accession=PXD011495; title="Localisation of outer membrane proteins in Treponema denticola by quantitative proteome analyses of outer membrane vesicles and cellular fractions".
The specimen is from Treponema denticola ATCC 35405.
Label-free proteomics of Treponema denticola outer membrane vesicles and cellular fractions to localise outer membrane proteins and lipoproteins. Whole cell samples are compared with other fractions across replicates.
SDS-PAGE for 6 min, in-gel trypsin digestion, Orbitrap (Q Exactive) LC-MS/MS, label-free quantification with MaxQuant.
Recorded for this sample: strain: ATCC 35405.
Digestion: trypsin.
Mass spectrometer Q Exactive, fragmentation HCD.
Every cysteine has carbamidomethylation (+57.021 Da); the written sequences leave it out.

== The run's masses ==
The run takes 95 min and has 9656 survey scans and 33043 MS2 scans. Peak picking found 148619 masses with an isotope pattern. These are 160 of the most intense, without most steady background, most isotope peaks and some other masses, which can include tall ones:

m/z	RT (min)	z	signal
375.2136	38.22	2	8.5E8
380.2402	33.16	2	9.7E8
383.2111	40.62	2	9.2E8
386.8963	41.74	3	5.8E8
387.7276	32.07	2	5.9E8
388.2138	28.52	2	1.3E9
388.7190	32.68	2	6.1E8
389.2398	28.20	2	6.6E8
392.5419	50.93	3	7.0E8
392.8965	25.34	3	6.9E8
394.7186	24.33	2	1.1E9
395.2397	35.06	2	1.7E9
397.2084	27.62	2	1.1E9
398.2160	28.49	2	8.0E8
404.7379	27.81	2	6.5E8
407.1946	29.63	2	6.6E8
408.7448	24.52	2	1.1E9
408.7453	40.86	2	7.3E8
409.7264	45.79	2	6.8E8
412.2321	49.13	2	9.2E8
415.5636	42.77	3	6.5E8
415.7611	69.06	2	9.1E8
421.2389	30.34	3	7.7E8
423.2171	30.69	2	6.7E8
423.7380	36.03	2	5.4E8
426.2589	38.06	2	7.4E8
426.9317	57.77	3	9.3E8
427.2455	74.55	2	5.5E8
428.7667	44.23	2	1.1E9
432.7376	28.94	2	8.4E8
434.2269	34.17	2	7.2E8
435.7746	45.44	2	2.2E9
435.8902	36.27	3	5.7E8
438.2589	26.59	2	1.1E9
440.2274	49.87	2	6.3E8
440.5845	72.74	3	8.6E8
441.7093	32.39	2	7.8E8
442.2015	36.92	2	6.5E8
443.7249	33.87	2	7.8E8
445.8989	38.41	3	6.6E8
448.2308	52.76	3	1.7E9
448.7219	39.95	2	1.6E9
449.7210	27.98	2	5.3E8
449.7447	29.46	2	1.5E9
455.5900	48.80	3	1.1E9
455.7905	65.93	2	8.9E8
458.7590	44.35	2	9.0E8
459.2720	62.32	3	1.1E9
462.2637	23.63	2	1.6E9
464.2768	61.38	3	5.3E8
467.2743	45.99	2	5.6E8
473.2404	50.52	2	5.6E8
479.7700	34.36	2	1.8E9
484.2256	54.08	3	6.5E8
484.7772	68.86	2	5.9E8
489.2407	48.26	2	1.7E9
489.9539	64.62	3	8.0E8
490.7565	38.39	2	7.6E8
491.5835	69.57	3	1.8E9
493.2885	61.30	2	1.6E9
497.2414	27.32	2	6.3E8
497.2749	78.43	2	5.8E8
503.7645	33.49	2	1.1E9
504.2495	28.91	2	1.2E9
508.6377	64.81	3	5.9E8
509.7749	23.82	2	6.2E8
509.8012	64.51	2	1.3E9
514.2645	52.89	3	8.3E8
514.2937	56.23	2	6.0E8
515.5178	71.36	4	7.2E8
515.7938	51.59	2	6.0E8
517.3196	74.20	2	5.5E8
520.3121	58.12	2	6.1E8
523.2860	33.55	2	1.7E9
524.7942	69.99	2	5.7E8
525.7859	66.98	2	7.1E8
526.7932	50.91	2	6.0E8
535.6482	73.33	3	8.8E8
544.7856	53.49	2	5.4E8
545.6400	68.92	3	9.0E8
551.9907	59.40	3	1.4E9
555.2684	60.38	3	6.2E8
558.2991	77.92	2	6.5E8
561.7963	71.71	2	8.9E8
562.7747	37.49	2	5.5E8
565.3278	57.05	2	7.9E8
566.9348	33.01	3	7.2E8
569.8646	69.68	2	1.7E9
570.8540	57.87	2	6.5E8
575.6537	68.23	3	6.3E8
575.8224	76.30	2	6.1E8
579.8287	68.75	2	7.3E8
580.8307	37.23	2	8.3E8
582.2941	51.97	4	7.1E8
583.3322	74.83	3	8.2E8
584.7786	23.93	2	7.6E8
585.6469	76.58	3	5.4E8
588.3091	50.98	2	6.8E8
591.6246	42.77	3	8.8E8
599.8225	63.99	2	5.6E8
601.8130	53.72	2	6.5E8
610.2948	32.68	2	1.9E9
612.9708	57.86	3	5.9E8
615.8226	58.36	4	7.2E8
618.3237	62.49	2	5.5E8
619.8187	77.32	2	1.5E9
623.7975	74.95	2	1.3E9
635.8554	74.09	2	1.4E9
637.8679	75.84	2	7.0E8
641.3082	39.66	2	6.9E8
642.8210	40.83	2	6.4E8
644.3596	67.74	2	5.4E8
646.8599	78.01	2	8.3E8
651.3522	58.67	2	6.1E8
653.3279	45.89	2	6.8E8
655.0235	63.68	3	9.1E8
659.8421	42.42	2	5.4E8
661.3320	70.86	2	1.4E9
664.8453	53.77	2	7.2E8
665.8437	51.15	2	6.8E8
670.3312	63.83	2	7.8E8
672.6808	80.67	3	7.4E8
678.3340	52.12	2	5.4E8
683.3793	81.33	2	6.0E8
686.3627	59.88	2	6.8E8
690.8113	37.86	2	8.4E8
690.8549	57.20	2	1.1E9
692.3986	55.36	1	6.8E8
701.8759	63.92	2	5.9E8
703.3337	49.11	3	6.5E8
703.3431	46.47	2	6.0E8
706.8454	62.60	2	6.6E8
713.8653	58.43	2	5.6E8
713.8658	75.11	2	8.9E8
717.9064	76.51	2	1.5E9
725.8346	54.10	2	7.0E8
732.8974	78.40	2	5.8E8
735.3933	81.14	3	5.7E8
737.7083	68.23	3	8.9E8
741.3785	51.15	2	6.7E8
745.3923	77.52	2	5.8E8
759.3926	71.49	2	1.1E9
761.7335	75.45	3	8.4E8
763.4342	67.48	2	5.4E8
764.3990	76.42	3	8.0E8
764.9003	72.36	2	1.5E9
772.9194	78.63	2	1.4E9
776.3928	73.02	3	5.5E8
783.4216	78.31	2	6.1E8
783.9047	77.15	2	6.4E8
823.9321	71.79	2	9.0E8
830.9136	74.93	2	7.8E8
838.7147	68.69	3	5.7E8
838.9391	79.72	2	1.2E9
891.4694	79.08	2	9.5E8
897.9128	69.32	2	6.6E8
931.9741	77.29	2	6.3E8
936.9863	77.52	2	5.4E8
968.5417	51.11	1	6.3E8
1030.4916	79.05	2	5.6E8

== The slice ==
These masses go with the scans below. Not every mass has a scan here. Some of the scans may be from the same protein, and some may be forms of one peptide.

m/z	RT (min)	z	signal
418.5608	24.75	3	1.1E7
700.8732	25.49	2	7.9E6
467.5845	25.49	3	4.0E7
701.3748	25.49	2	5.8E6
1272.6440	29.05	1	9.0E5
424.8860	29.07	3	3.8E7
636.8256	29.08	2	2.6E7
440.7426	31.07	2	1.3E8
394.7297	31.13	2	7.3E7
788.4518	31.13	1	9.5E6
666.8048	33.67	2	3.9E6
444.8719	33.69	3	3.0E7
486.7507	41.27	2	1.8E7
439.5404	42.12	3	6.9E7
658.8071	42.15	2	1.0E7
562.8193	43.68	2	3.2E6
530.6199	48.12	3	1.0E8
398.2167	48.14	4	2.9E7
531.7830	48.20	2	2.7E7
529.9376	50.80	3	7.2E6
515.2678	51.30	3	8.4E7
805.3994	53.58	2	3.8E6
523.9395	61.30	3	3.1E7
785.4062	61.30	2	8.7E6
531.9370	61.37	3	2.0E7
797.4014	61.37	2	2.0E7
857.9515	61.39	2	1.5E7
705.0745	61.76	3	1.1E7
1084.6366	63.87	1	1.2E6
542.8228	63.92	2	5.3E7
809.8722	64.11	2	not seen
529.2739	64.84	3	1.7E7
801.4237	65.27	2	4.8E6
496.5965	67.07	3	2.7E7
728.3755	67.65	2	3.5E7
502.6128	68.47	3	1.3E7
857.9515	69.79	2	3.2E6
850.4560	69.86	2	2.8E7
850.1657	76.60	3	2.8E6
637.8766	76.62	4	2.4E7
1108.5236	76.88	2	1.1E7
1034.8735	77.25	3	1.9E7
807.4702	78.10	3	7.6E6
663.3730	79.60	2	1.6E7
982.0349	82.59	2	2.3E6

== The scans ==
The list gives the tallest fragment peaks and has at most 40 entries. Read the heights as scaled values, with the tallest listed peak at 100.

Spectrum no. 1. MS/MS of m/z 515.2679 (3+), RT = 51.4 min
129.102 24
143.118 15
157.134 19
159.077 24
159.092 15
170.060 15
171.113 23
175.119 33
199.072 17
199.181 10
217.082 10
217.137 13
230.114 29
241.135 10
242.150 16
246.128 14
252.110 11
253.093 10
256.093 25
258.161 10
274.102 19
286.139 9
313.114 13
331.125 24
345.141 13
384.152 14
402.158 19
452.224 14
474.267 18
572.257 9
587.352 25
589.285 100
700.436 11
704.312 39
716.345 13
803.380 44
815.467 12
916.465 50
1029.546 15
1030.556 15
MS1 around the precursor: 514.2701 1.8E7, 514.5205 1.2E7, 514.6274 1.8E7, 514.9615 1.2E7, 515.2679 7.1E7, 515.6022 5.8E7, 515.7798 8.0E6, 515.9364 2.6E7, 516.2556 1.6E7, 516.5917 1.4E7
Sequences that fit:
1. LGDTGAILVDHNYR, 99%
Peak annotations: 589.285 -> y4 | 916.465 -> y7 | 803.380 -> y6 | 704.312 -> y5 | 175.119 -> y1 | 230.114 -> int TGA | 256.093 -> int GDT-H2O | 331.125 -> int GDTG | 159.077 -> int TG | 171.113 -> b2 | 274.102 -> int GDT | 199.072 -> int DT-H2O | 242.150 -> int GAI | 1030.556 -> y8 13C | 143.118 -> a2 | 1029.546 -> y8 | 452.224 -> y3 | 345.141 -> int DTGA | 252.110 -> int HN | 253.093 -> int DH | 217.082 -> int DT | 286.139 -> b3 | 572.257 -> y4-NH3

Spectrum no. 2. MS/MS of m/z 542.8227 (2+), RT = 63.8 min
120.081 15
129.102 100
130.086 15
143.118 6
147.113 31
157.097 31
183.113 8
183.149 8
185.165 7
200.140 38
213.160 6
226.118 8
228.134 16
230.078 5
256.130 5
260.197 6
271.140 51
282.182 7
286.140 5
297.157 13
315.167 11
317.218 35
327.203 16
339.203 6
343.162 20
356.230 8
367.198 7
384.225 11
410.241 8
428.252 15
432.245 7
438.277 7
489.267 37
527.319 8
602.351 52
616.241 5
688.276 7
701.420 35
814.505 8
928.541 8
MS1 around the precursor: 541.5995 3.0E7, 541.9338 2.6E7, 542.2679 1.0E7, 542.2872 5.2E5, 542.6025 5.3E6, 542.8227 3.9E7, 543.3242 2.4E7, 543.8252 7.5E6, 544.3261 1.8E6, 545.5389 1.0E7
Sequences that fit:
1. GVNLVLGDGIK, 99%
Peak annotations: 129.102 -> a2 | 602.351 -> y6 | 271.140 -> b3 | 200.140 -> int NL-CO | 489.267 -> y5 | 701.420 -> y7 | 317.218 -> y3 | 147.113 -> y1 | 157.097 -> b2 | 343.162 -> int LGDG | 228.134 -> int NL | 327.203 -> int VNL | 130.086 -> y1-NH3 | 384.225 -> b4 | 814.505 -> y8 | 356.230 -> a4 | 928.541 -> y9 | 432.245 -> y4 | 185.165 -> int LV-CO | 367.198 -> b4-NH3 | 213.160 -> int LV | 260.197 -> y2 | 286.140 -> int LGD | 230.078 -> int GDG

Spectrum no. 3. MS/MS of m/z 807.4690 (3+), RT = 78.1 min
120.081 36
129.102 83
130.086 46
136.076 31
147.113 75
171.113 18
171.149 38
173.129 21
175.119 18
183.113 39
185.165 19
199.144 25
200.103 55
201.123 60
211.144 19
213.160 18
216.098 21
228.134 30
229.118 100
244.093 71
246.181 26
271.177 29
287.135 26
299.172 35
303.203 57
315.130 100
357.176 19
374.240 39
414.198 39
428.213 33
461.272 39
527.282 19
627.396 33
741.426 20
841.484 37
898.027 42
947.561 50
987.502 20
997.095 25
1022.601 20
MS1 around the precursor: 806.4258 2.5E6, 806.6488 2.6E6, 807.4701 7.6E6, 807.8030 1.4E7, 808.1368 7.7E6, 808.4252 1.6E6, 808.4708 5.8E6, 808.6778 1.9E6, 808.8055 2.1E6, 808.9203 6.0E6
Sequences that fit:
1. LDAGAVVLSLGVRPEVALAQSAGVK, 99%
Peak annotations: 315.130 -> int DAGA | 229.118 -> b2 | 129.102 -> y1-H2O | 147.113 -> y1 | 244.093 -> int DAG | 201.123 -> a2 | 303.203 -> y3 | 200.103 -> int AQ | 947.561 -> y19²⁺ | 130.086 -> y1-NH3 | 898.027 -> y18²⁺ | 374.240 -> y4 | 461.272 -> y5 | 171.149 -> int VV-CO | 841.484 -> y17²⁺ | 299.172 -> int AGAV | 428.213 -> b5 | 228.134 -> int GAV | 287.135 -> int AQS | 246.181 -> y2 | 997.095 -> y20²⁺ | 199.144 -> int VV | 216.098 -> int QS | 741.426 -> y15²⁺ | 357.176 -> b4 | 185.165 -> int VL-CO | 527.282 -> b6 | 171.113 -> int AV | 213.160 -> int VL

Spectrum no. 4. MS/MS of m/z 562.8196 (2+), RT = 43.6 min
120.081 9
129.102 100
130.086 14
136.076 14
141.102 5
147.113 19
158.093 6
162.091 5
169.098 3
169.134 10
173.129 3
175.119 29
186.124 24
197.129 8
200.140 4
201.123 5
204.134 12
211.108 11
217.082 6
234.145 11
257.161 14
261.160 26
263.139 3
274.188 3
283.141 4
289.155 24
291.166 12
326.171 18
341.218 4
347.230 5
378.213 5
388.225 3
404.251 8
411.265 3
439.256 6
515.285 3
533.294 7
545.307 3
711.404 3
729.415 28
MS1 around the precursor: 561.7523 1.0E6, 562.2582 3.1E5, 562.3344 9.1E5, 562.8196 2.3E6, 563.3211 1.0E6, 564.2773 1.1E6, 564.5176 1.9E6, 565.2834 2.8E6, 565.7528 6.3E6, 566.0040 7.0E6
Sequences that fit:
1. IN(-nh3)GKPVELSGK, 70%
Peak annotations: 129.102 -> y1-H2O | 729.415 -> y7 | 186.124 -> y2-H2O | 147.113 -> y1 | 326.171 -> int PVE | 130.086 -> y1-NH3 | 204.134 -> y2 | 291.166 -> y3 | 211.108 -> b2 | 404.251 -> y4 | 533.294 -> y5 | 439.256 -> int PVEL | 378.213 -> b4-H2O | 283.141 -> int N(-nh3)GK | 515.285 -> y5-H2O | 711.404 -> y7-H2O

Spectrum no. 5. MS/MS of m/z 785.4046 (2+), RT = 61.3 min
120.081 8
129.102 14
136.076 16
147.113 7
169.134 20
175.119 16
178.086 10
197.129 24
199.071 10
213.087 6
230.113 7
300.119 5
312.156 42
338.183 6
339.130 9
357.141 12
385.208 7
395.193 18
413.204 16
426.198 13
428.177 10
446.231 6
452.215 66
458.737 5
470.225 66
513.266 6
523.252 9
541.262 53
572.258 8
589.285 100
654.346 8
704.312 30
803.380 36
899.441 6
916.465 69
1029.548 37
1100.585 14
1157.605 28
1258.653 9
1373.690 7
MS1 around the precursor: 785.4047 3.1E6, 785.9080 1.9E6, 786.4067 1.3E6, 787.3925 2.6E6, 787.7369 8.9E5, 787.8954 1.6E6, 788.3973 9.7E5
Compared with scan 1, the neutral mass is about 26.01 Da heavier. Recurring here: scan 1's y1, y4, y5, y6, y7 and y8. Moved by the same mass: that scan's b2 to 197.129, b3 to 312.156.
Sequences that fit:
1. (+26)-LGDTGAILVDHNYR, 90%
Peak annotations: 589.285 -> y4 | 916.465 -> y7 | 452.215 -> b5-H2O | 470.225 -> b5 | 541.262 -> b6 | 312.156 -> b3 | 1029.548 -> y8 | 803.380 -> y6 | 704.312 -> y5 | 1157.605 -> y10 | 197.129 -> b2 | 169.134 -> a2 | 395.193 -> b4-H2O | 175.119 -> y1 | 136.076 -> imm(Y) | 413.204 -> b4 | 1100.585 -> y9 | 523.252 -> b6-H2O | 1258.653 -> y11 | 572.258 -> y4-NH3 | 654.346 -> b7 | 385.208 -> a4 | 1373.690 -> y12 | 230.113 -> int TGA | 338.183 -> y2 | 899.441 -> y7-NH3 | 513.266 -> a6 | 458.737 -> y7²⁺

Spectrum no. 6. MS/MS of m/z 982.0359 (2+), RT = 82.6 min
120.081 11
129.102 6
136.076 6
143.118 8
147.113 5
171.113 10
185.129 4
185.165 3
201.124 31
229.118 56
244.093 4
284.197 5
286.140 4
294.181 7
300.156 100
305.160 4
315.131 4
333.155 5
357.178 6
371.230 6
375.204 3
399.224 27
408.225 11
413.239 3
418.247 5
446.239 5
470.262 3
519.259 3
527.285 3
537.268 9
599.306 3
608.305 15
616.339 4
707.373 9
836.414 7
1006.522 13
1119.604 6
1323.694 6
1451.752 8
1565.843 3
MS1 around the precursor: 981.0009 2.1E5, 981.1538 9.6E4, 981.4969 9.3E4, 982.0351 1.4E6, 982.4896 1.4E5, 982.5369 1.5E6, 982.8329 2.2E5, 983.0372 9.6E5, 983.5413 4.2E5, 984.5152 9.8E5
Sequences that fit:
1. DIAVIGAGFIGIEVAENFK, 99%
Peak annotations: 300.156 -> b3 | 229.118 -> b2 | 201.124 -> a2 | 399.224 -> b4 | 608.305 -> y5 | 1006.522 -> y9 | 408.225 -> y3 | 120.081 -> imm(F) | 171.113 -> int AV | 707.373 -> y6 | 537.268 -> y4 | 1451.752 -> y14 | 143.118 -> int AV-CO | 836.414 -> y7 | 294.181 -> y2 | 371.230 -> a4 | 1323.694 -> y12 | 1119.604 -> y10 | 129.102 -> y1-H2O | 147.113 -> y1 | 333.155 -> int GAGF | 284.197 -> int IAV | 185.129 -> int IA | 244.093 -> int EN | 315.131 -> int AEN | 519.259 -> y4-H2O | 413.239 -> int IGIE | 375.204 -> int GFIG

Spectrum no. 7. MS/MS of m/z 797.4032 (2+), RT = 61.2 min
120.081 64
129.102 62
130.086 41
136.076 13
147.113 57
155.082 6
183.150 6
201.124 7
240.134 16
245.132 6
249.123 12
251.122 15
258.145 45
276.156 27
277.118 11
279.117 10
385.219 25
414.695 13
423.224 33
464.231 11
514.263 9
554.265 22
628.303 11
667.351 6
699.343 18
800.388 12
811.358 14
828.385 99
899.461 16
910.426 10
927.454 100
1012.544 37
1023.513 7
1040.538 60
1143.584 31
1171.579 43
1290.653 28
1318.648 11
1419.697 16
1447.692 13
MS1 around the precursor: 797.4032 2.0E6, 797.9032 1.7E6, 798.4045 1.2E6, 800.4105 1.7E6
Sequences that fit:
1. RLDENAEVIMFEK, 99%
Peak annotations: 927.454 -> b8 | 828.385 -> b7 | 120.081 -> imm(F) | 129.102 -> y1-H2O | 1040.538 -> b9 | 147.113 -> y1 | 258.145 -> y2-H2O | 1171.579 -> b10 | 130.086 -> y1-NH3 | 1012.544 -> a9 | 423.224 -> y3 | 1143.584 -> a10 | 1290.653 -> a11 | 276.156 -> y2 | 385.219 -> b3 | 554.265 -> y4 | 699.343 -> b6 | 899.461 -> a8 | 1419.697 -> y12-H2O | 251.122 -> int MF-CO | 811.358 -> b7-NH3 | 414.695 -> b7²⁺ | 1447.692 -> b12 | 249.123 -> int FE-CO | 800.388 -> a7 | 464.231 -> b8²⁺ | 277.118 -> int FE | 628.303 -> b5 | 1318.648 -> b11 | 910.426 -> b8-NH3 | 279.117 -> int MF | 514.263 -> b4 | 1023.513 -> b9-NH3 | 667.351 -> y5 | 245.132 -> int IM

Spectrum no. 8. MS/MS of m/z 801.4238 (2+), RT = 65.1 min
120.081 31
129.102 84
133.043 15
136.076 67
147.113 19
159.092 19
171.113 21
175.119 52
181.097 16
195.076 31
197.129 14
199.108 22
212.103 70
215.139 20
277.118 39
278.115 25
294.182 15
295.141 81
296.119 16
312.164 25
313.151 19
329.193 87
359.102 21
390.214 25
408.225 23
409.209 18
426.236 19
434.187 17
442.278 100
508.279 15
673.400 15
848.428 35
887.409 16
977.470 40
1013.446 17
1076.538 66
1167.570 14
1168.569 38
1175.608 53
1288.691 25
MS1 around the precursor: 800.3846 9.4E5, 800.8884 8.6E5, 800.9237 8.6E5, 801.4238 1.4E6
Sequences that fit:
1. NPTLVVEYQDIPGR isolated at M+1, 99%
Peak annotations: 442.278 -> y4 | 329.193 -> y3 | 295.141 -> b3-H2O | 212.103 -> b2 | 136.076 -> imm(Y) | 1076.538 -> y9 | 1175.608 -> y10 | 175.119 -> y1 | 977.470 -> y8 | 848.428 -> y7 | 195.076 -> b2-NH3 | 312.164 -> y3-NH3 | 1288.691 -> y11 | 408.225 -> b4-H2O | 199.108 -> int PT | 171.113 -> int PT-CO | 215.139 -> int TL | 313.151 -> b3 | 426.236 -> b4 | 409.209 -> b4-NH3 | 181.097 -> int PT-H2O | 508.279 -> b5-NH3 | 197.129 -> int TL-H2O

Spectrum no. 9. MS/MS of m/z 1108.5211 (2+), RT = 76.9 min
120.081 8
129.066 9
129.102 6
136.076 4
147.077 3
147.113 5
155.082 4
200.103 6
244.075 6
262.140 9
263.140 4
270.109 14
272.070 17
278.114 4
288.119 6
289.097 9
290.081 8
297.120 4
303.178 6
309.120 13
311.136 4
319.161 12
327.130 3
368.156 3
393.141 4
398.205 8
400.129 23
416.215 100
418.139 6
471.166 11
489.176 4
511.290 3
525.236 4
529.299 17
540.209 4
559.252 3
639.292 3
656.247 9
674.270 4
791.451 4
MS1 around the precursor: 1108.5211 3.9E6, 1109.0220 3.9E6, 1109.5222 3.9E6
Sequences that fit:
1. ECQAQGINYDFVYVIPGDK, 90%
Peak annotations: 416.215 -> y4 | 400.129 -> b3-H2O | 529.299 -> y5 | 272.070 -> b2-H2O | 270.109 -> int PGD | 319.161 -> y3 | 471.166 -> b4-H2O | 289.097 -> int CQ | 262.140 -> y2 | 656.247 -> b6-H2O | 290.081 -> b2 | 398.205 -> y4-H2O | 120.081 -> imm(F) | 418.139 -> b3 | 200.103 -> int QA | 129.102 -> y1-H2O | 147.113 -> y1 | 525.236 -> int YDFV | 136.076 -> imm(Y) | 393.141 -> int NYD | 263.140 -> int VY | 540.209 -> int NYDF | 489.176 -> b4 | 155.082 -> int PG | 278.114 -> int NY | 511.290 -> y5-H2O

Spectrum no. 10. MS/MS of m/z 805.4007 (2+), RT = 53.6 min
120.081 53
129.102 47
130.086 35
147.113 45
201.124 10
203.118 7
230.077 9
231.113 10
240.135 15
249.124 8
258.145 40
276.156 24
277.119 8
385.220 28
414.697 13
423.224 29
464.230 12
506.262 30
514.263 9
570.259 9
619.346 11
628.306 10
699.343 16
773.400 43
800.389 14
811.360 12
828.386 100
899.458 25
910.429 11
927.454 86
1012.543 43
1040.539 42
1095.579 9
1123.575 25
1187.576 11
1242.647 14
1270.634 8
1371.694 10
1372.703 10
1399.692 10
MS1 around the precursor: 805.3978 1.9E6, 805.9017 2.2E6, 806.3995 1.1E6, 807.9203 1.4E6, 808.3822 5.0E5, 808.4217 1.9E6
Relative to scan 7, this peptide measures about 16.00 Da heavier. The peaks in common include that scan's b7, b7²⁺, b8, b8²⁺, b9, y1, y2 and y3. Shifted by that mass: scan 7's b10 to 1187.576, y4 to 570.259.
Sequences that fit:
1. RLDENAEVIM(ox)FEK, 99%
Peak annotations: 828.386 -> b7 | 927.454 -> b8 | 120.081 -> imm(F) | 129.102 -> y1-H2O | 147.113 -> y1 | 1012.543 -> a9 | 773.400 -> parent-CH4SO²⁺ | 1040.539 -> b9 | 258.145 -> y2-H2O | 130.086 -> y1-NH3 | 506.262 -> y4-CH4SO | 423.224 -> y3 | 385.220 -> b3 | 1123.575 -> b10-CH4SO | 899.458 -> a8 | 276.156 -> y2 | 699.343 -> b6 | 800.389 -> a7 | 414.697 -> b7²⁺ | 811.360 -> b7-NH3 | 464.230 -> b8²⁺ | 910.429 -> b8-NH3 | 1187.576 -> b10 | 619.346 -> y5-CH4SO | 628.306 -> b5 | 1399.692 -> b12-CH4SO | 514.263 -> b4 | 570.259 -> y4 | 277.119 -> int FE | 249.124 -> int FE-CO

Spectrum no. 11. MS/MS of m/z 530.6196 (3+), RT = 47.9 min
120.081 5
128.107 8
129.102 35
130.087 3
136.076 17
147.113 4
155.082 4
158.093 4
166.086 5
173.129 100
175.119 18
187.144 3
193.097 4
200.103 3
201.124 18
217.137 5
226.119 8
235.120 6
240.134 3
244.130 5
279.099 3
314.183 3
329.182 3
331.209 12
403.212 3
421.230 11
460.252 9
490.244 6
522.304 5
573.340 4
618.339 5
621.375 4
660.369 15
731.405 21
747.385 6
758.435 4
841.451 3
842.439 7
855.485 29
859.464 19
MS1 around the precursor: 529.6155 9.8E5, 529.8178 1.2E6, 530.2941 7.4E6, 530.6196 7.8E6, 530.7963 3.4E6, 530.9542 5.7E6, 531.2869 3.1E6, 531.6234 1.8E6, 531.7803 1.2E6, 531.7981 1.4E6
Sequences that fit:
1. SIAGYDKPHVFTVR, 99%
Peak annotations: 173.129 -> a2 | 855.485 -> y7 | 175.119 -> y1 | 201.124 -> b2 | 136.076 -> imm(Y) | 235.120 -> int PH | 244.130 -> int DK | 120.081 -> imm(F) | 522.304 -> y4 | 158.093 -> y1-NH3 | 621.375 -> y5 | 758.435 -> y6 | 329.182 -> b4 | 279.099 -> int YD

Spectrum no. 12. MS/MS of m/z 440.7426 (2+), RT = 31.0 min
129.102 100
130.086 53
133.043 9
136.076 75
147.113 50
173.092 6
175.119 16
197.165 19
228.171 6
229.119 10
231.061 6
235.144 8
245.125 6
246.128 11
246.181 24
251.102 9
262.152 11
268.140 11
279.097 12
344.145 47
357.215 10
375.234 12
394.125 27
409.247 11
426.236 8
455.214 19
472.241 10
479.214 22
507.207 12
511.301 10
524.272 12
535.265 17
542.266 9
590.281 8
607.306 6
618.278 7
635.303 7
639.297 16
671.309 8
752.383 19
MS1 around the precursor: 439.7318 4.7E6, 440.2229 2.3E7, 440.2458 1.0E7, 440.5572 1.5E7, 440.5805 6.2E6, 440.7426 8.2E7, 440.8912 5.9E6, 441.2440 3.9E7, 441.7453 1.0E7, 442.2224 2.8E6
Sequences that fit:
1. KLDDYVK, 99%
Peak annotations: 129.102 -> y1-H2O | 136.076 -> imm(Y) | 130.086 -> y1-NH3 | 147.113 -> y1 | 344.145 -> int LDD | 394.125 -> int DDY | 246.181 -> y2 | 752.383 -> y6 | 455.214 -> b4-NH3 | 639.297 -> y5 | 524.272 -> y4 | 507.207 -> int LDDY | 279.097 -> int DY | 409.247 -> y3 | 472.241 -> b4 | 357.215 -> b3 | 229.119 -> int LD | 251.102 -> int DY-CO | 618.278 -> b5-NH3 | 635.303 -> b5 | 607.306 -> a5 | 231.061 -> int DD | 228.171 -> y2-H2O
Looks chimeric with: QRQEELCLSR/3 at m/z 440.22, with 175.119 -> y1 | 262.152 -> y2 | 375.234 -> y3 | 535.265 -> y4 | 542.266 -> b4 | 671.309 -> b5

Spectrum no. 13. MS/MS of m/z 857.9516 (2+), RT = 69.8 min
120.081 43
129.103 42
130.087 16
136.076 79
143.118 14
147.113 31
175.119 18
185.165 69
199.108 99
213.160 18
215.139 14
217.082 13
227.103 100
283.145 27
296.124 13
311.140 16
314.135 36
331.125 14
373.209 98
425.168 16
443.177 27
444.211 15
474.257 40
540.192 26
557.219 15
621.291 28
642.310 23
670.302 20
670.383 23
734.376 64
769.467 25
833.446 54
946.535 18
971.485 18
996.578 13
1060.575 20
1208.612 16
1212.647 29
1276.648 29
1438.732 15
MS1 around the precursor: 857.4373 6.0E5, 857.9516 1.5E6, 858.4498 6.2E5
Sequences that fit:
1. IVPESENLVLM(ox)TPEK, 99%
Peak annotations: 373.209 -> y3 | 185.165 -> a2 | 734.376 -> y6 | 833.446 -> y7 | 129.103 -> y1-H2O | 474.257 -> y4 | 314.135 -> int PES | 147.113 -> y1 | 1276.648 -> y11 | 1212.647 -> y11-CH4SO | 621.291 -> y5 | 443.177 -> int PESE | 670.383 -> y6-CH4SO | 1060.575 -> y9 | 670.302 -> int PESENL | 946.535 -> y8 | 213.160 -> b2 | 130.087 -> y1-NH3 | 557.219 -> int PESEN | 444.211 -> int SENL | 331.125 -> int SEN | 296.124 -> int PES-H2O | 996.578 -> y9-CH4SO

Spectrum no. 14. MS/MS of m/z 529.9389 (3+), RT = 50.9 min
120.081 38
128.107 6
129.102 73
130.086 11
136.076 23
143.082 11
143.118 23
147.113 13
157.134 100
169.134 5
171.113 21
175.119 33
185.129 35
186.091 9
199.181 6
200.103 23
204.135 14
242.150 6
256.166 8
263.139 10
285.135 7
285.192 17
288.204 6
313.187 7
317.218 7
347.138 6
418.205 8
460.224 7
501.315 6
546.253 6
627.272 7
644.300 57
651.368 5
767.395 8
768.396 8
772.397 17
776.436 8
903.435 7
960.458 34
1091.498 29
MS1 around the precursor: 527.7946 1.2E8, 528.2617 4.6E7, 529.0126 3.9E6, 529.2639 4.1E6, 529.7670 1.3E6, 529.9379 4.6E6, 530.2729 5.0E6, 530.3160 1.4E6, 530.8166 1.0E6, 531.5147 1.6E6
Sequences that fit:
1. AIAAGIMGMKPENER, 99%
Peak annotations: 157.134 -> a2 | 644.300 -> y5 | 185.129 -> b2 | 960.458 -> y8 | 175.119 -> y1 | 1091.498 -> y9 | 143.118 -> int GI-CO | 200.103 -> int AAG | 171.113 -> int GI | 772.397 -> y6 | 143.082 -> int AA | 256.166 -> b3 | 418.205 -> y3 | 903.435 -> y7 | 627.272 -> y5-NH3 | 313.187 -> int IAAG | 242.150 -> int AGI | 546.253 -> y9²⁺

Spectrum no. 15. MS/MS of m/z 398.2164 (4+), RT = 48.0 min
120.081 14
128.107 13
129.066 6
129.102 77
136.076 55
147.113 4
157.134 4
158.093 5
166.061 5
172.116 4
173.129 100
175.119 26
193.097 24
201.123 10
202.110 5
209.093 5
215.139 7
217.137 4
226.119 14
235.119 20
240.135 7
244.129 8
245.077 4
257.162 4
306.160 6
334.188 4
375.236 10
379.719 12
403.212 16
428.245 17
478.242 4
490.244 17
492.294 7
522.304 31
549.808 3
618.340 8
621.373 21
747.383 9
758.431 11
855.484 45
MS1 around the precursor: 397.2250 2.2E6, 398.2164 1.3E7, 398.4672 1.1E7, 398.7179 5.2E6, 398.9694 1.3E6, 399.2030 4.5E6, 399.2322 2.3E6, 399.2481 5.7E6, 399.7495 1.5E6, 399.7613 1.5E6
The same neutral mass as scan 11, in a different charge state and at about the same time. Recurring here: that scan's b2, y1, y4, y5, y6 and y7.
Sequences that fit:
1. SIAGYDKPHVFTVR, 99%
Peak annotations: 173.129 -> a2 | 136.076 -> imm(Y) | 855.484 -> y7 | 522.304 -> y4 | 175.119 -> y1 | 621.373 -> y5 | 235.119 -> int PH | 428.245 -> y7²⁺ | 120.081 -> imm(F) | 379.719 -> y6²⁺ | 758.431 -> y6 | 375.236 -> y3 | 201.123 -> b2 | 244.129 -> int DK | 492.294 -> y8²⁺ | 129.066 -> int AG | 158.093 -> y1-NH3 | 334.188 -> int PHV | 257.162 -> y2-NH3 | 478.242 -> int DKPH | 549.808 -> y9²⁺

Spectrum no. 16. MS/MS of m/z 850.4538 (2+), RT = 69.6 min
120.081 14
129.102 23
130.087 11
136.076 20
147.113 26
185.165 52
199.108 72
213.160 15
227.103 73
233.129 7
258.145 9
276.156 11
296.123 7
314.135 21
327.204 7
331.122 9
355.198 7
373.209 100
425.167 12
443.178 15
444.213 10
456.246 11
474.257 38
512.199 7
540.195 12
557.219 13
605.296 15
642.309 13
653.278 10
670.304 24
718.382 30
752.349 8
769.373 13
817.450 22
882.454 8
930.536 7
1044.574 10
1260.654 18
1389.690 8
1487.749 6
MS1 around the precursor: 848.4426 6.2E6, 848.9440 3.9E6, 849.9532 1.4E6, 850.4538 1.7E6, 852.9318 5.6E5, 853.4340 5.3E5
Sequences that fit:
1. IVPESENLVLMTPEK isolated at M+1, 99%
Peak annotations: 373.209 -> y3 | 227.103 -> int PE | 199.108 -> int TP | 185.165 -> a2 | 474.257 -> y4 | 718.382 -> y6 | 147.113 -> y1 | 670.304 -> int PESENL | 129.102 -> y1-H2O | 817.450 -> y7 | 314.135 -> int PES | 1260.654 -> y11 | 605.296 -> y5 | 443.178 -> int PESE | 213.160 -> b2 | 769.373 -> b7 | 557.219 -> int PESEN | 130.087 -> y1-NH3 | 276.156 -> y2 | 456.246 -> y4-H2O | 1044.574 -> y9 | 258.145 -> y2-H2O | 1389.690 -> y12 | 882.454 -> b8 | 752.349 -> b7-NH3 | 930.536 -> y8 | 327.204 -> int NLV | 296.123 -> int PES-H2O | 355.198 -> y3-H2O

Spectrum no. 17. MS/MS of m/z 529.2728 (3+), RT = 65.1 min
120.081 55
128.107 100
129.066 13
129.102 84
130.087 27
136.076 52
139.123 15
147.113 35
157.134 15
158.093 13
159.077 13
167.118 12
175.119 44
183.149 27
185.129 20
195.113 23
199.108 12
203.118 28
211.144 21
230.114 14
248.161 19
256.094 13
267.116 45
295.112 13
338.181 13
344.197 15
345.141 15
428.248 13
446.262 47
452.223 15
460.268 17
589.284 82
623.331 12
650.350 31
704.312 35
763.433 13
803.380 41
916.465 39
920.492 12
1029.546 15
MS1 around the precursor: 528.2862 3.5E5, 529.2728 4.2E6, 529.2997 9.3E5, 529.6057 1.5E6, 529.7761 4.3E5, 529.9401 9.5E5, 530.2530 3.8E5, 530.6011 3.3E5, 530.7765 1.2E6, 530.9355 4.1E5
Compared with scan 1, the neutral mass is about 42.01 Da heavier. Shared peaks include that scan's y1, y3, y4, y5, y6, y7 and y8.
Sequences that fit:
1. (ac)-LGDTGAILVDHNYR, 85%
Peak annotations: 128.107 -> a1 | 589.284 -> y4 | 136.076 -> imm(Y) | 175.119 -> y1 | 803.380 -> y6 | 916.465 -> y7 | 704.312 -> y5 | 195.113 -> b2-H2O | 185.129 -> a2 | 452.223 -> y3 | 345.141 -> int DTGA | 1029.546 -> y8 | 230.114 -> int TGA | 158.093 -> y1-NH3 | 338.181 -> y2 | 159.077 -> int TG | 129.066 -> int GA

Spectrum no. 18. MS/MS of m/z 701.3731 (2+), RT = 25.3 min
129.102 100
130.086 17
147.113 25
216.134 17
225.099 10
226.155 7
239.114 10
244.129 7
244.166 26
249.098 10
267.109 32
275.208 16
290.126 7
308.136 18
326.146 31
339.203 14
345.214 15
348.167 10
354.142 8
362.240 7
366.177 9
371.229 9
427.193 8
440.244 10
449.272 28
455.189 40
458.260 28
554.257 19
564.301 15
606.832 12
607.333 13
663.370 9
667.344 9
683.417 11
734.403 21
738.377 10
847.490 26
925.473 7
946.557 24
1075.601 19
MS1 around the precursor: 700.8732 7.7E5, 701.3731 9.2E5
Sequences that fit:
1. TSHEVLAVDSSKK isolated at M+1, 99%
Peak annotations: 129.102 -> y1-H2O | 455.189 -> b4 | 267.109 -> int HE | 326.146 -> b3 | 449.272 -> y4 | 847.490 -> y8 | 147.113 -> y1 | 946.557 -> y9 | 734.403 -> y7 | 554.257 -> b5 | 1075.601 -> y10 | 308.136 -> b3-H2O | 216.134 -> int SK | 130.086 -> y1-NH3 | 275.208 -> y2 | 564.301 -> y5 | 345.214 -> y3-NH3 | 607.333 -> y11²⁺ 13C | 606.832 -> y11²⁺ | 738.377 -> b7 | 348.167 -> int HEV-H2O | 249.098 -> int HE-H2O | 239.114 -> int HE-CO | 225.099 -> int SH | 667.344 -> b6 | 663.370 -> y6 | 366.177 -> int HEV | 427.193 -> a4 | 354.142 -> int SHE | 362.240 -> y3

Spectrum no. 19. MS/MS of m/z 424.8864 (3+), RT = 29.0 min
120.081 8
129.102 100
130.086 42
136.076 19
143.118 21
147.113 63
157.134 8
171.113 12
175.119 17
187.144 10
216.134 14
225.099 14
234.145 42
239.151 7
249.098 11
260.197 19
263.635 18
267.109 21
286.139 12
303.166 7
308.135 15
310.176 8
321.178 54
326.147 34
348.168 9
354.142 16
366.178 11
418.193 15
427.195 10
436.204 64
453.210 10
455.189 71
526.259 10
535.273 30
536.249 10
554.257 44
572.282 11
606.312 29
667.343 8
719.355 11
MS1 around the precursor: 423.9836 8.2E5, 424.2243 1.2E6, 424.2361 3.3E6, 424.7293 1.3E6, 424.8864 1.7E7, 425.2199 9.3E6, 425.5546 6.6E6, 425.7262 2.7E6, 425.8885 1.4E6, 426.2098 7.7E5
Sequences that fit:
1. TSHEVLAVDSSK, 99%
Peak annotations: 129.102 -> y1-H2O | 455.189 -> b4 | 436.204 -> y4 | 147.113 -> y1 | 321.178 -> y3 | 554.257 -> b5 | 234.145 -> y2 | 130.086 -> y1-NH3 | 326.147 -> b3 | 535.273 -> y5 | 606.312 -> y6 | 267.109 -> int HE | 143.118 -> int AV-CO | 354.142 -> int SHE | 308.135 -> b3-H2O | 418.193 -> y4-H2O | 216.134 -> y2-H2O | 225.099 -> int SH | 171.113 -> int AV | 286.139 -> int AVD | 249.098 -> int HE-H2O | 366.178 -> int HEV | 427.195 -> a4 | 536.249 -> b5-H2O | 526.259 -> a5 | 453.210 -> int SHEV | 348.168 -> int HEV-H2O | 667.343 -> b6 | 303.166 -> y3-H2O

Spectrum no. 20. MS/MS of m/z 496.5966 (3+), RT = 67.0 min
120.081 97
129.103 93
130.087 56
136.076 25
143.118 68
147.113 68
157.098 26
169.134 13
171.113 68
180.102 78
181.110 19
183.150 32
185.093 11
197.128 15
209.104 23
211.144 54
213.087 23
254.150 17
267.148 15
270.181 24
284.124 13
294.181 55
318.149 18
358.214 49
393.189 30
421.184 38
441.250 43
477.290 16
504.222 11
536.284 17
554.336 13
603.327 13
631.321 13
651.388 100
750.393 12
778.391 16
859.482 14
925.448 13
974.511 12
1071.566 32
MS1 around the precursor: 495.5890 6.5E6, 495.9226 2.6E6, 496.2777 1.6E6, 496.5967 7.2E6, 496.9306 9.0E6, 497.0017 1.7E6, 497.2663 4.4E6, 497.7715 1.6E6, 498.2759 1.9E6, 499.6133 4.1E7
Sequences that fit:
1. VGLM(ox)PDAHPLFFK, 99%
Peak annotations: 651.388 -> y5 | 120.081 -> imm(F) | 129.103 -> a2 | 147.113 -> y1 | 143.118 -> int GL-CO | 171.113 -> int GL | 130.087 -> y1-NH3 | 294.181 -> y2 | 211.144 -> int PL | 358.214 -> int PLF | 441.250 -> y3 | 421.184 -> int PDAH | 183.150 -> int PL-CO | 1071.566 -> y9 | 157.098 -> b2 | 270.181 -> b3 | 209.104 -> int AH | 213.087 -> int PD | 181.110 -> int AH-CO | 318.149 -> int GLM(ox) | 536.284 -> y9²⁺ | 859.482 -> y7 | 284.124 -> int PDA | 631.321 -> int PDAHPL | 554.336 -> y4 | 974.511 -> y8 | 185.093 -> int PD-CO

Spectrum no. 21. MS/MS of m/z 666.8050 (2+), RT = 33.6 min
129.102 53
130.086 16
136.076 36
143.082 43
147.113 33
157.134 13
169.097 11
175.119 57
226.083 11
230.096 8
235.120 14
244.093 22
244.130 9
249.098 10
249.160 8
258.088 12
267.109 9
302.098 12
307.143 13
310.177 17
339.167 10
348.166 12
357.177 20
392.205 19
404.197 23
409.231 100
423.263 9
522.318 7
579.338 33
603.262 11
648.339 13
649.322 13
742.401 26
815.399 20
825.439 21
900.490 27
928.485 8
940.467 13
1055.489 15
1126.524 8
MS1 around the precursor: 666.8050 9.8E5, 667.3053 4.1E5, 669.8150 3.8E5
Sequences that fit:
1. AAADDM(ox)YGIPHR, 99%
Peak annotations: 409.231 -> y3 | 175.119 -> y1 | 143.082 -> b2 | 136.076 -> imm(Y) | 579.338 -> y5 | 742.401 -> y6 | 825.439 -> y7-CH4SO | 392.205 -> y3-NH3 | 1055.489 -> y9-CH4SO | 940.467 -> y8-CH4SO | 302.098 -> int ADD | 1126.524 -> y10-CH4SO | 522.318 -> y4

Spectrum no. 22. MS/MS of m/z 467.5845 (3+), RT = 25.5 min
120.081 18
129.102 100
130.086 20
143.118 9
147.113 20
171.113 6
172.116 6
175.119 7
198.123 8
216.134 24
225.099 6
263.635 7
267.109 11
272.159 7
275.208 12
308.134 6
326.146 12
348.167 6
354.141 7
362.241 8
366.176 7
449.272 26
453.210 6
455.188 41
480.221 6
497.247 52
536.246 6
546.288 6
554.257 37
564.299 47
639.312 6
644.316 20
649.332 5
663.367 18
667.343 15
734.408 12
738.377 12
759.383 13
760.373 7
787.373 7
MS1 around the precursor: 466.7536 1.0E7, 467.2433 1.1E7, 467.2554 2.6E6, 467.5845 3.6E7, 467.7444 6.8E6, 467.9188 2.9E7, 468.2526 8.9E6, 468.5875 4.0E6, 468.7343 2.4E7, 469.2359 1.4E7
Against scan 19, the neutral mass is about 128.09 Da heavier. Shared peaks include scan 19's b3, b4, b5, b6 and y1. Shifted by that mass: scan 19's y2 to 362.241 (y3 here), y3 to 449.272 (y4 here), y4 to 564.299 (y5 here), y5 to 663.367 (y6 here), y6 to 734.408 (y7 here).
Sequences that fit:
1. TSHEVLAVDSSKK, 99%
Peak annotations: 129.102 -> y1-H2O | 564.299 -> y5 | 455.188 -> b4 | 554.257 -> b5 | 449.272 -> y4 | 216.134 -> y4-H2O²⁺ | 130.086 -> y1-NH3 | 147.113 -> y1 | 663.367 -> y6 | 667.343 -> b6 | 275.208 -> y2 | 734.408 -> y7 | 738.377 -> b7 | 326.146 -> b3 | 267.109 -> int HE | 143.118 -> int AV-CO | 362.241 -> y3 | 366.176 -> int HEV | 354.141 -> int SHE | 308.134 -> b3-H2O | 536.246 -> b5-H2O | 225.099 -> int SH | 453.210 -> int SHEV | 171.113 -> int AV | 546.288 -> y5-H2O | 348.167 -> int HEV-H2O | 649.332 -> b6-H2O

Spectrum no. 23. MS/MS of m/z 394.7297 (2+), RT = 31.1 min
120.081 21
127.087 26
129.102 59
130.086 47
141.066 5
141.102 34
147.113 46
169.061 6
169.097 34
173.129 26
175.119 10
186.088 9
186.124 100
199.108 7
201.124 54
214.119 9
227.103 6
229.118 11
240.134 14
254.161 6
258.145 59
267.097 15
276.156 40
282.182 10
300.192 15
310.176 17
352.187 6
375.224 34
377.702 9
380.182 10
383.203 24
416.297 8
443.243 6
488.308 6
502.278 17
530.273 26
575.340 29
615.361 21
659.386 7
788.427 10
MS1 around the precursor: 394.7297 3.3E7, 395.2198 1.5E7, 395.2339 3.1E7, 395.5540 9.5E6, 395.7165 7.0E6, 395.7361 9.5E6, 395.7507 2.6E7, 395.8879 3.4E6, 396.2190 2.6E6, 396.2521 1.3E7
Sequences that fit:
1. NVSLVEK, 90%
Peak annotations: 186.124 -> a2 | 129.102 -> y1-H2O | 258.145 -> y2-H2O | 201.124 -> int SL | 130.086 -> y1-NH3 | 147.113 -> y1 | 276.156 -> y2 | 375.224 -> y3 | 575.340 -> y5 | 173.129 -> int SL-CO | 300.192 -> int VSL | 229.118 -> int VE | 282.182 -> int VSL-H2O | 214.119 -> b2 | 488.308 -> y4

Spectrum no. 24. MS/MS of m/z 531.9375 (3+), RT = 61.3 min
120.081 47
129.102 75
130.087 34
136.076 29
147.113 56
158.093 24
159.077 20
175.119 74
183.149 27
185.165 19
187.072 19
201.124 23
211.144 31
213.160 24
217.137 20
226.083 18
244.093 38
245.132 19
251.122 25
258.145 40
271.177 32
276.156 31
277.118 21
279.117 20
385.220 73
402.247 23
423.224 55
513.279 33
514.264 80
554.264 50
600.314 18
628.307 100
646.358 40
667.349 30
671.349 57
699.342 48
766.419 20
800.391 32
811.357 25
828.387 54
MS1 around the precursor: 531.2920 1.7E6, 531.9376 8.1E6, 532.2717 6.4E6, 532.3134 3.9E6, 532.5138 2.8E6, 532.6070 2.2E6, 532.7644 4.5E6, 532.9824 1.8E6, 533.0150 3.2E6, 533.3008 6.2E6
Same neutral mass as scan 7, at another charge and at about the same time. Recurring here: that scan's b5, b6, b7, y1, y2, y3, y4 and y5.
Sequences that fit:
1. RLDENAEVIMFEK, 99%
Peak annotations: 628.307 -> b5 | 514.264 -> b4 | 129.102 -> y1-H2O | 385.220 -> b3 | 671.349 -> a6 | 147.113 -> y1 | 423.224 -> y3 | 828.387 -> b7 | 554.264 -> y4 | 699.342 -> b6 | 120.081 -> imm(F) | 258.145 -> y2-H2O | 244.093 -> int EN | 130.087 -> y1-NH3 | 800.391 -> a7 | 276.156 -> y2 | 667.349 -> y5 | 251.122 -> int MF-CO | 811.357 -> b7-NH3 | 213.160 -> int VI | 277.118 -> int FE | 279.117 -> int MF | 766.419 -> y6 | 217.137 -> int IM-CO | 185.165 -> int VI-CO | 245.132 -> int IM | 600.314 -> a5 | 226.083 -> int EN-H2O

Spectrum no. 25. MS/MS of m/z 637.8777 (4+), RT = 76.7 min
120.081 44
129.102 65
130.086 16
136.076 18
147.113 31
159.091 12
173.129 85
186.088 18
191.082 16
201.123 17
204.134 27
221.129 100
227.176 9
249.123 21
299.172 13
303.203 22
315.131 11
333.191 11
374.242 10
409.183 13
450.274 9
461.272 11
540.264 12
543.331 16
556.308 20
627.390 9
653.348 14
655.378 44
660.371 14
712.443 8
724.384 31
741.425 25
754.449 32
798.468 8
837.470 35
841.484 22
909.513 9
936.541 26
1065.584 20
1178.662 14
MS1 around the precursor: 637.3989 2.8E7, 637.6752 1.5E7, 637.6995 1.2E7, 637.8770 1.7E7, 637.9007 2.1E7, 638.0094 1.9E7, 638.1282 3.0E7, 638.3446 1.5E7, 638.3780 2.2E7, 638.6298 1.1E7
Compared with scan 3, the neutral mass is about 128.10 Da heavier. Shared peaks include scan 3's y1, y3, y4, y5, y15²⁺ and y17²⁺. Moved by the same mass: that scan's b5 to 556.308 (b6 here), b6 to 655.378 (b7 here).
Sequences that fit:
1. KLDAGAVVLSLGVRPEVALAQSAGVK, 90%
Peak annotations: 129.102 -> y1-H2O | 655.378 -> b7 | 754.449 -> b8 | 147.113 -> y1 | 741.425 -> y15²⁺ | 841.484 -> y17²⁺ | 303.203 -> y3 | 556.308 -> b6 | 130.086 -> y1-NH3 | 660.371 -> y7 | 299.172 -> int AGAV | 461.272 -> y5 | 315.131 -> int DAGA | 374.242 -> y4

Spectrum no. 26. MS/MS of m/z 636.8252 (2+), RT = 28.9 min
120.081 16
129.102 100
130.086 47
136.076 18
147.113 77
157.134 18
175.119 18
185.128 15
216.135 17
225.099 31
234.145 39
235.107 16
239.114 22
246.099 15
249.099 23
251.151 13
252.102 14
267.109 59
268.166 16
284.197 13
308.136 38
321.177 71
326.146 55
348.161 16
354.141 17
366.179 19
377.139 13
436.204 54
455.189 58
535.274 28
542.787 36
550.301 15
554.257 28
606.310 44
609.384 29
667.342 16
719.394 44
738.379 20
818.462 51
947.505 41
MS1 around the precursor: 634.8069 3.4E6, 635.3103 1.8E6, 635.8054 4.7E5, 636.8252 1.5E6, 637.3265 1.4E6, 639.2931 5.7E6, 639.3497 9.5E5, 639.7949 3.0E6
Same neutral mass as scan 19, in a different charge state and at about the same time. The peaks in common include that scan's b5, b6, y1, y2, y3, y4, y5 and y6.
Sequences that fit:
1. TSHEVLAVDSSK, 99%
Peak annotations: 129.102 -> y1-H2O | 147.113 -> y1 | 321.177 -> y3 | 267.109 -> int HE | 455.189 -> b4 | 326.146 -> b3 | 436.204 -> y4 | 818.462 -> y8 | 130.086 -> y1-NH3 | 606.310 -> y6 | 719.394 -> y7 | 947.505 -> y9 | 234.145 -> y2 | 308.136 -> b3-H2O | 542.787 -> y10²⁺ | 225.099 -> int SH | 535.274 -> y5 | 554.257 -> b5 | 249.099 -> int HE-H2O | 239.114 -> int HE-CO | 738.379 -> b7 | 366.179 -> int HEV | 157.134 -> int LA-CO | 354.141 -> int SHE | 216.135 -> y2-H2O | 667.342 -> b6 | 185.128 -> int LA | 284.197 -> int VLA

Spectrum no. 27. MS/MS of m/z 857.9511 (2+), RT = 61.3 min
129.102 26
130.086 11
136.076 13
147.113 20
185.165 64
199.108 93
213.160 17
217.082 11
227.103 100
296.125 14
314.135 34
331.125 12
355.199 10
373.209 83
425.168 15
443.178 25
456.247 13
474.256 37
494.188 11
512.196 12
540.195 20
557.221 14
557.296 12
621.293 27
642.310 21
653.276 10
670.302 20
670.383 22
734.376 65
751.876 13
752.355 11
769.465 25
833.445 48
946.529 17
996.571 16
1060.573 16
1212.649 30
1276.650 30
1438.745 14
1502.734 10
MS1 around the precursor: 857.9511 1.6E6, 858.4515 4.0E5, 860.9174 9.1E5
The same precursor as scan 13, but 8 min earlier. Shared peaks include scan 13's y3, y4, y5, y6, y7, y8, y9 and y11.
Sequences that fit:
1. IVPESENLVLM(ox)TPEK, 99%
Peak annotations: 227.103 -> int PE | 199.108 -> int TP | 373.209 -> y3 | 734.376 -> y6 | 185.165 -> a2 | 833.445 -> y7 | 474.256 -> y4 | 314.135 -> int PES | 1276.650 -> y11 | 1212.649 -> y11-CH4SO | 621.293 -> y5 | 129.102 -> y1-H2O | 443.178 -> int PESE | 670.383 -> y6-CH4SO | 147.113 -> y1 | 670.302 -> int PESENL | 213.160 -> b2 | 946.529 -> y8 | 996.571 -> y9-CH4SO | 1060.573 -> y9 | 557.221 -> int PESEN | 1438.745 -> y13-CH4SO | 296.125 -> int PES-H2O | 751.876 -> y13²⁺ | 456.247 -> y4-H2O | 331.125 -> int SEN | 557.296 -> y5-CH4SO | 217.082 -> int ES | 130.086 -> y1-NH3 | 355.199 -> y3-H2O | 1502.734 -> y13

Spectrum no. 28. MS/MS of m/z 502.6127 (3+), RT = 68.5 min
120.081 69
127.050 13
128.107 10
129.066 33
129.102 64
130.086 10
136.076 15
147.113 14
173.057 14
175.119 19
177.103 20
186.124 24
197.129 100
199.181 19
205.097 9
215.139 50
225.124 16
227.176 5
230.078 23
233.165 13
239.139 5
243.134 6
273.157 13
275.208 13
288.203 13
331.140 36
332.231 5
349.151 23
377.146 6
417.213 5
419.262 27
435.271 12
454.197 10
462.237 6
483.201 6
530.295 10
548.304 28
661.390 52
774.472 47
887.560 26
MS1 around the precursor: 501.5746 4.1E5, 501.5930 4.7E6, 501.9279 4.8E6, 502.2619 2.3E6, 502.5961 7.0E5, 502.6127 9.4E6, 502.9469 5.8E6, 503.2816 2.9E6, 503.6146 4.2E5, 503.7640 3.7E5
Sequences that fit:
1. EIGDGFIILESGKK, 99%
Peak annotations: 120.081 -> imm(F) | 129.102 -> y1-H2O | 661.390 -> y6 | 215.139 -> a2 | 774.472 -> y7 | 548.304 -> y5 | 419.262 -> y4 | 887.560 -> y8 | 186.124 -> int GK | 230.078 -> int GDG | 177.103 -> int GF-CO | 199.181 -> int II-CO | 225.124 -> b2-H2O | 147.113 -> y1 | 173.057 -> int GD | 275.208 -> y2 | 273.157 -> int SGK | 130.086 -> y1-NH3 | 530.295 -> y5-H2O | 454.197 -> b5-H2O | 205.097 -> int GF | 377.146 -> int GDGF | 243.134 -> b2 | 227.176 -> int II | 332.231 -> y3

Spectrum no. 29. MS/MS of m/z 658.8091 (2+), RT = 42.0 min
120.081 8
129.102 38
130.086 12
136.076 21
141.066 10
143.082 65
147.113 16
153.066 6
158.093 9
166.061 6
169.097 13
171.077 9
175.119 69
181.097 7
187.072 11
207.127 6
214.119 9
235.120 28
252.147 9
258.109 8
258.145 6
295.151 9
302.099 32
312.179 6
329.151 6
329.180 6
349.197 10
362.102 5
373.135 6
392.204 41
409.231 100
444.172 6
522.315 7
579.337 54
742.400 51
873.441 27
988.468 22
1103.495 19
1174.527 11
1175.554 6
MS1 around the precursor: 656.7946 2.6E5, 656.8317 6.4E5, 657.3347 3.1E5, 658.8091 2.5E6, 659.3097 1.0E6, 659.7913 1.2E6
Against scan 21, this peptide measures about 15.99 Da lighter. The peaks in common include scan 21's b2, y1, y3, y4, y5 and y6.
Sequences that fit:
1. AAADDMYGIPHR, 99%
Peak annotations: 409.231 -> y3 | 175.119 -> y1 | 143.082 -> b2 | 579.337 -> y5 | 742.400 -> y6 | 392.204 -> y3-NH3 | 302.099 -> int ADD | 235.120 -> int PH | 873.441 -> y7 | 988.468 -> y8 | 136.076 -> imm(Y) | 1103.495 -> y9 | 187.072 -> int AD | 1174.527 -> y10 | 158.093 -> y1-NH3 | 214.119 -> b3 | 295.151 -> y2-NH3 | 258.109 -> int AAD | 522.315 -> y4 | 373.135 -> int AADD | 444.172 -> b5 | 312.179 -> y2 | 362.102 -> int DDM

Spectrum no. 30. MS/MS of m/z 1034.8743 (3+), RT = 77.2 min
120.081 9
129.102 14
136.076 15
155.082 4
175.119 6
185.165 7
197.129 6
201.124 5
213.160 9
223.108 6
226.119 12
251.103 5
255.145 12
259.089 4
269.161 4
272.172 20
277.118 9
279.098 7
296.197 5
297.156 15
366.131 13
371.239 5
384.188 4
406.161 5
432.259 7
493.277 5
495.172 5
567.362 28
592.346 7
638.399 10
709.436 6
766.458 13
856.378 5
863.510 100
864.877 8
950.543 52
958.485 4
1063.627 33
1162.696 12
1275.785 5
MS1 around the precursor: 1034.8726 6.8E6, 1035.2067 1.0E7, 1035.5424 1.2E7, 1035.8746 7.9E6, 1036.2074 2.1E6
Sequences that fit:
1. VKDLNTGTEFEESYDVLVLSPGAAPVVPR, 99%
Peak annotations: 863.510 -> y9 | 950.543 -> y10 | 1063.627 -> y11 | 567.362 -> y5 | 272.172 -> y2 | 136.076 -> imm(Y) | 297.156 -> int PGAA | 766.458 -> y8 | 366.131 -> int SYD | 1162.696 -> y12 | 255.145 -> y2-NH3 | 226.119 -> int PGA | 638.399 -> y6 | 120.081 -> imm(F) | 213.160 -> int VL | 277.118 -> int EF | 864.877 -> b15²⁺ | 185.165 -> int VL-CO | 432.259 -> y9²⁺ | 279.098 -> int YD | 197.129 -> int PV | 223.108 -> int SY-CO | 709.436 -> y7 | 175.119 -> y1 | 493.277 -> int PGAAPV | 1275.785 -> y13 | 406.161 -> int EFE | 856.378 -> b15-NH3²⁺ | 251.103 -> int SY | 495.172 -> int ESYD | 201.124 -> int LS | 296.197 -> int PVV | 371.239 -> y3 | 155.082 -> int PG | 958.485 -> b9

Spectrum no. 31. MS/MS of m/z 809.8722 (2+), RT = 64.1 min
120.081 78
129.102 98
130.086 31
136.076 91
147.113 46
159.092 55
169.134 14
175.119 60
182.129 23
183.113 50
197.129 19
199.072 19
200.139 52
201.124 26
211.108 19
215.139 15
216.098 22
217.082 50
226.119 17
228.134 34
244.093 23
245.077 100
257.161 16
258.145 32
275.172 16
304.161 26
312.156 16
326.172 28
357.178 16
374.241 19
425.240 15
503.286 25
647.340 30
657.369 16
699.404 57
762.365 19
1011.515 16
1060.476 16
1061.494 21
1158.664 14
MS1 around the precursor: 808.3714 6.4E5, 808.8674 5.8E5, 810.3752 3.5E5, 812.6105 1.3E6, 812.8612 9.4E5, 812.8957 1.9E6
Sequences that fit: not identified

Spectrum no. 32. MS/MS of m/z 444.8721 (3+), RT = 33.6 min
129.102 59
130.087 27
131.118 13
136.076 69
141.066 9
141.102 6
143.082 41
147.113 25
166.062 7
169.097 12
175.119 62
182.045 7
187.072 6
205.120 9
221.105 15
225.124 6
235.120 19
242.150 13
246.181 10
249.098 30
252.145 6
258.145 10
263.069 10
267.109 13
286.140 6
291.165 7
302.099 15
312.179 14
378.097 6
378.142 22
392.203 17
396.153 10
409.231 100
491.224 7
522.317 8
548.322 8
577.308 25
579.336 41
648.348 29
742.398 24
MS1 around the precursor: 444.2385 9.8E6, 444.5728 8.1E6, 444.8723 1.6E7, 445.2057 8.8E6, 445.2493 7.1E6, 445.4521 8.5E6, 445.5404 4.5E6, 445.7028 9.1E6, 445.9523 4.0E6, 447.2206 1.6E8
Same neutral mass as scan 21, at another charge and at about the same time. Shared peaks include that scan's b2, y1, y3, y4, y5 and y6.
Sequences that fit:
1. AAADDM(ox)YGIPHR, 99%
Peak annotations: 409.231 -> y3 | 136.076 -> imm(Y) | 175.119 -> y1 | 579.336 -> y5 | 143.082 -> b2 | 742.398 -> y6 | 235.120 -> int PH | 392.203 -> y3-NH3 | 302.099 -> int ADD | 312.179 -> y2 | 263.069 -> int DM(ox) | 205.120 -> y3²⁺ | 522.317 -> y4 | 187.072 -> int AD | 378.097 -> int DDM(ox)

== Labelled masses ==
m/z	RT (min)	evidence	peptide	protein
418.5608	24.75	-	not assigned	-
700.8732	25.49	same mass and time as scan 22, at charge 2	TSHEVLAVDSSKK	Coenzyme A disulfide reductase, putative (Q73RD6)
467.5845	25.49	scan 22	TSHEVLAVDSSKK	Coenzyme A disulfide reductase, putative (Q73RD6)
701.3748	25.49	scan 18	TSHEVLAVDSSKK isolated at M+1	Coenzyme A disulfide reductase, putative (Q73RD6)
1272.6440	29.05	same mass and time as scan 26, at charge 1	TSHEVLAVDSSK	Coenzyme A disulfide reductase, putative (Q73RD6)
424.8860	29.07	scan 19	TSHEVLAVDSSK	Coenzyme A disulfide reductase, putative (Q73RD6)
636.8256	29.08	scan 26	TSHEVLAVDSSK	Coenzyme A disulfide reductase, putative (Q73RD6)
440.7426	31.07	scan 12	KLDDYVK	Coenzyme A disulfide reductase, putative (Q73RD6)
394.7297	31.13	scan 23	NVSLVEK	Coenzyme A disulfide reductase, putative (Q73RD6)
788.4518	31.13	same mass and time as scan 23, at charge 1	NVSLVEK	Coenzyme A disulfide reductase, putative (Q73RD6)
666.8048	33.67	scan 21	AAADDM(ox)YGIPHR	Coenzyme A disulfide reductase, putative (Q73RD6)
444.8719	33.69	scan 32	AAADDM(ox)YGIPHR	Coenzyme A disulfide reductase, putative (Q73RD6)
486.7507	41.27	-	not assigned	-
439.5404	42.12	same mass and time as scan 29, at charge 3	AAADDMYGIPHR	Coenzyme A disulfide reductase, putative (Q73RD6)
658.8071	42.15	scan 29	AAADDMYGIPHR	Coenzyme A disulfide reductase, putative (Q73RD6)
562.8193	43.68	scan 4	IN(-nh3)GKPVELSGK (uncertain)	sdhB, if the peptide is right
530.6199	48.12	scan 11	SIAGYDKPHVFTVR	Coenzyme A disulfide reductase, putative (Q73RD6)
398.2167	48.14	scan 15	SIAGYDKPHVFTVR	Coenzyme A disulfide reductase, putative (Q73RD6)
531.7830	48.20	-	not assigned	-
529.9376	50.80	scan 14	AIAAGIMGMKPENER	sdhB
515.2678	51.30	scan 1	LGDTGAILVDHNYR	Coenzyme A disulfide reductase, putative (Q73RD6)
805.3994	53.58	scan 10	RLDENAEVIM(ox)FEK	Coenzyme A disulfide reductase, putative (Q73RD6)
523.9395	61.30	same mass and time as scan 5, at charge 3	(+26)-LGDTGAILVDHNYR	Coenzyme A disulfide reductase, putative (Q73RD6)
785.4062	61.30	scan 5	(+26)-LGDTGAILVDHNYR	Coenzyme A disulfide reductase, putative (Q73RD6)
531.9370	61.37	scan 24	RLDENAEVIMFEK	Coenzyme A disulfide reductase, putative (Q73RD6)
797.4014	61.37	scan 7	RLDENAEVIMFEK	Coenzyme A disulfide reductase, putative (Q73RD6)
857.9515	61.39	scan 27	IVPESENLVLM(ox)TPEK	Coenzyme A disulfide reductase, putative (Q73RD6)
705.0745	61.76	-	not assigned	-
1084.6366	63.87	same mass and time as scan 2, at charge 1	GVNLVLGDGIK	Coenzyme A disulfide reductase, putative (Q73RD6)
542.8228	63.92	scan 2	GVNLVLGDGIK	Coenzyme A disulfide reductase, putative (Q73RD6)
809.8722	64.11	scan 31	not assigned	-
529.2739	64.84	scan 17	(ac)-LGDTGAILVDHNYR	Coenzyme A disulfide reductase, putative (Q73RD6)
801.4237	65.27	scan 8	NPTLVVEYQDIPGR isolated at M+1	sdhB
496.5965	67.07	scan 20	VGLM(ox)PDAHPLFFK	Coenzyme A disulfide reductase, putative (Q73RD6)
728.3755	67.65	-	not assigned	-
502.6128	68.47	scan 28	EIGDGFIILESGKK	Coenzyme A disulfide reductase, putative (Q73RD6)
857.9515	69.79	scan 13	IVPESENLVLM(ox)TPEK	Coenzyme A disulfide reductase, putative (Q73RD6)
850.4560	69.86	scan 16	IVPESENLVLMTPEK isolated at M+1	Coenzyme A disulfide reductase, putative (Q73RD6)
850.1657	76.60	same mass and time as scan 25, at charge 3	KLDAGAVVLSLGVRPEVALAQSAGVK	Coenzyme A disulfide reductase, putative (Q73RD6)
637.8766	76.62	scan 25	KLDAGAVVLSLGVRPEVALAQSAGVK	Coenzyme A disulfide reductase, putative (Q73RD6)
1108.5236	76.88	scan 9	ECQAQGINYDFVYVIPGDK	Coenzyme A disulfide reductase, putative (Q73RD6)
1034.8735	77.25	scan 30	VKDLNTGTEFEESYDVLVLSPGAAPVVPR	Coenzyme A disulfide reductase, putative (Q73RD6)
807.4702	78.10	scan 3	LDAGAVVLSLGVRPEVALAQSAGVK	Coenzyme A disulfide reductase, putative (Q73RD6)
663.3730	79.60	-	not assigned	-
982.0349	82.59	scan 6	DIAVIGAGFIGIEVAENFK	Coenzyme A disulfide reductase, putative (Q73RD6)

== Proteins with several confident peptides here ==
- Scans 1, 2, 3, 5, 6, 7, 9, 10, 11, 12, 13, 15, 16, 17, 18, 19, 20, 21, 22, 23, 24, 25, 26, 27, 28, 29, 30 and 32: 17 peptides of Coenzyme A disulfide reductase, putative (TDE_0153, Q73RD6). These scans cover residues 23-35, 53-67, 78-90, 94-136, 143-149, 155-173, 178-184, 208-271, 309-320 and 346-377 of its 565 residues.
- Scans 8 and 14: 2 peptides of L-serine dehydratase (sdhB, Q73MK1). These scans cover residues 60-74 and 144-157 of its 220 residues. Scan 4 may belong here too.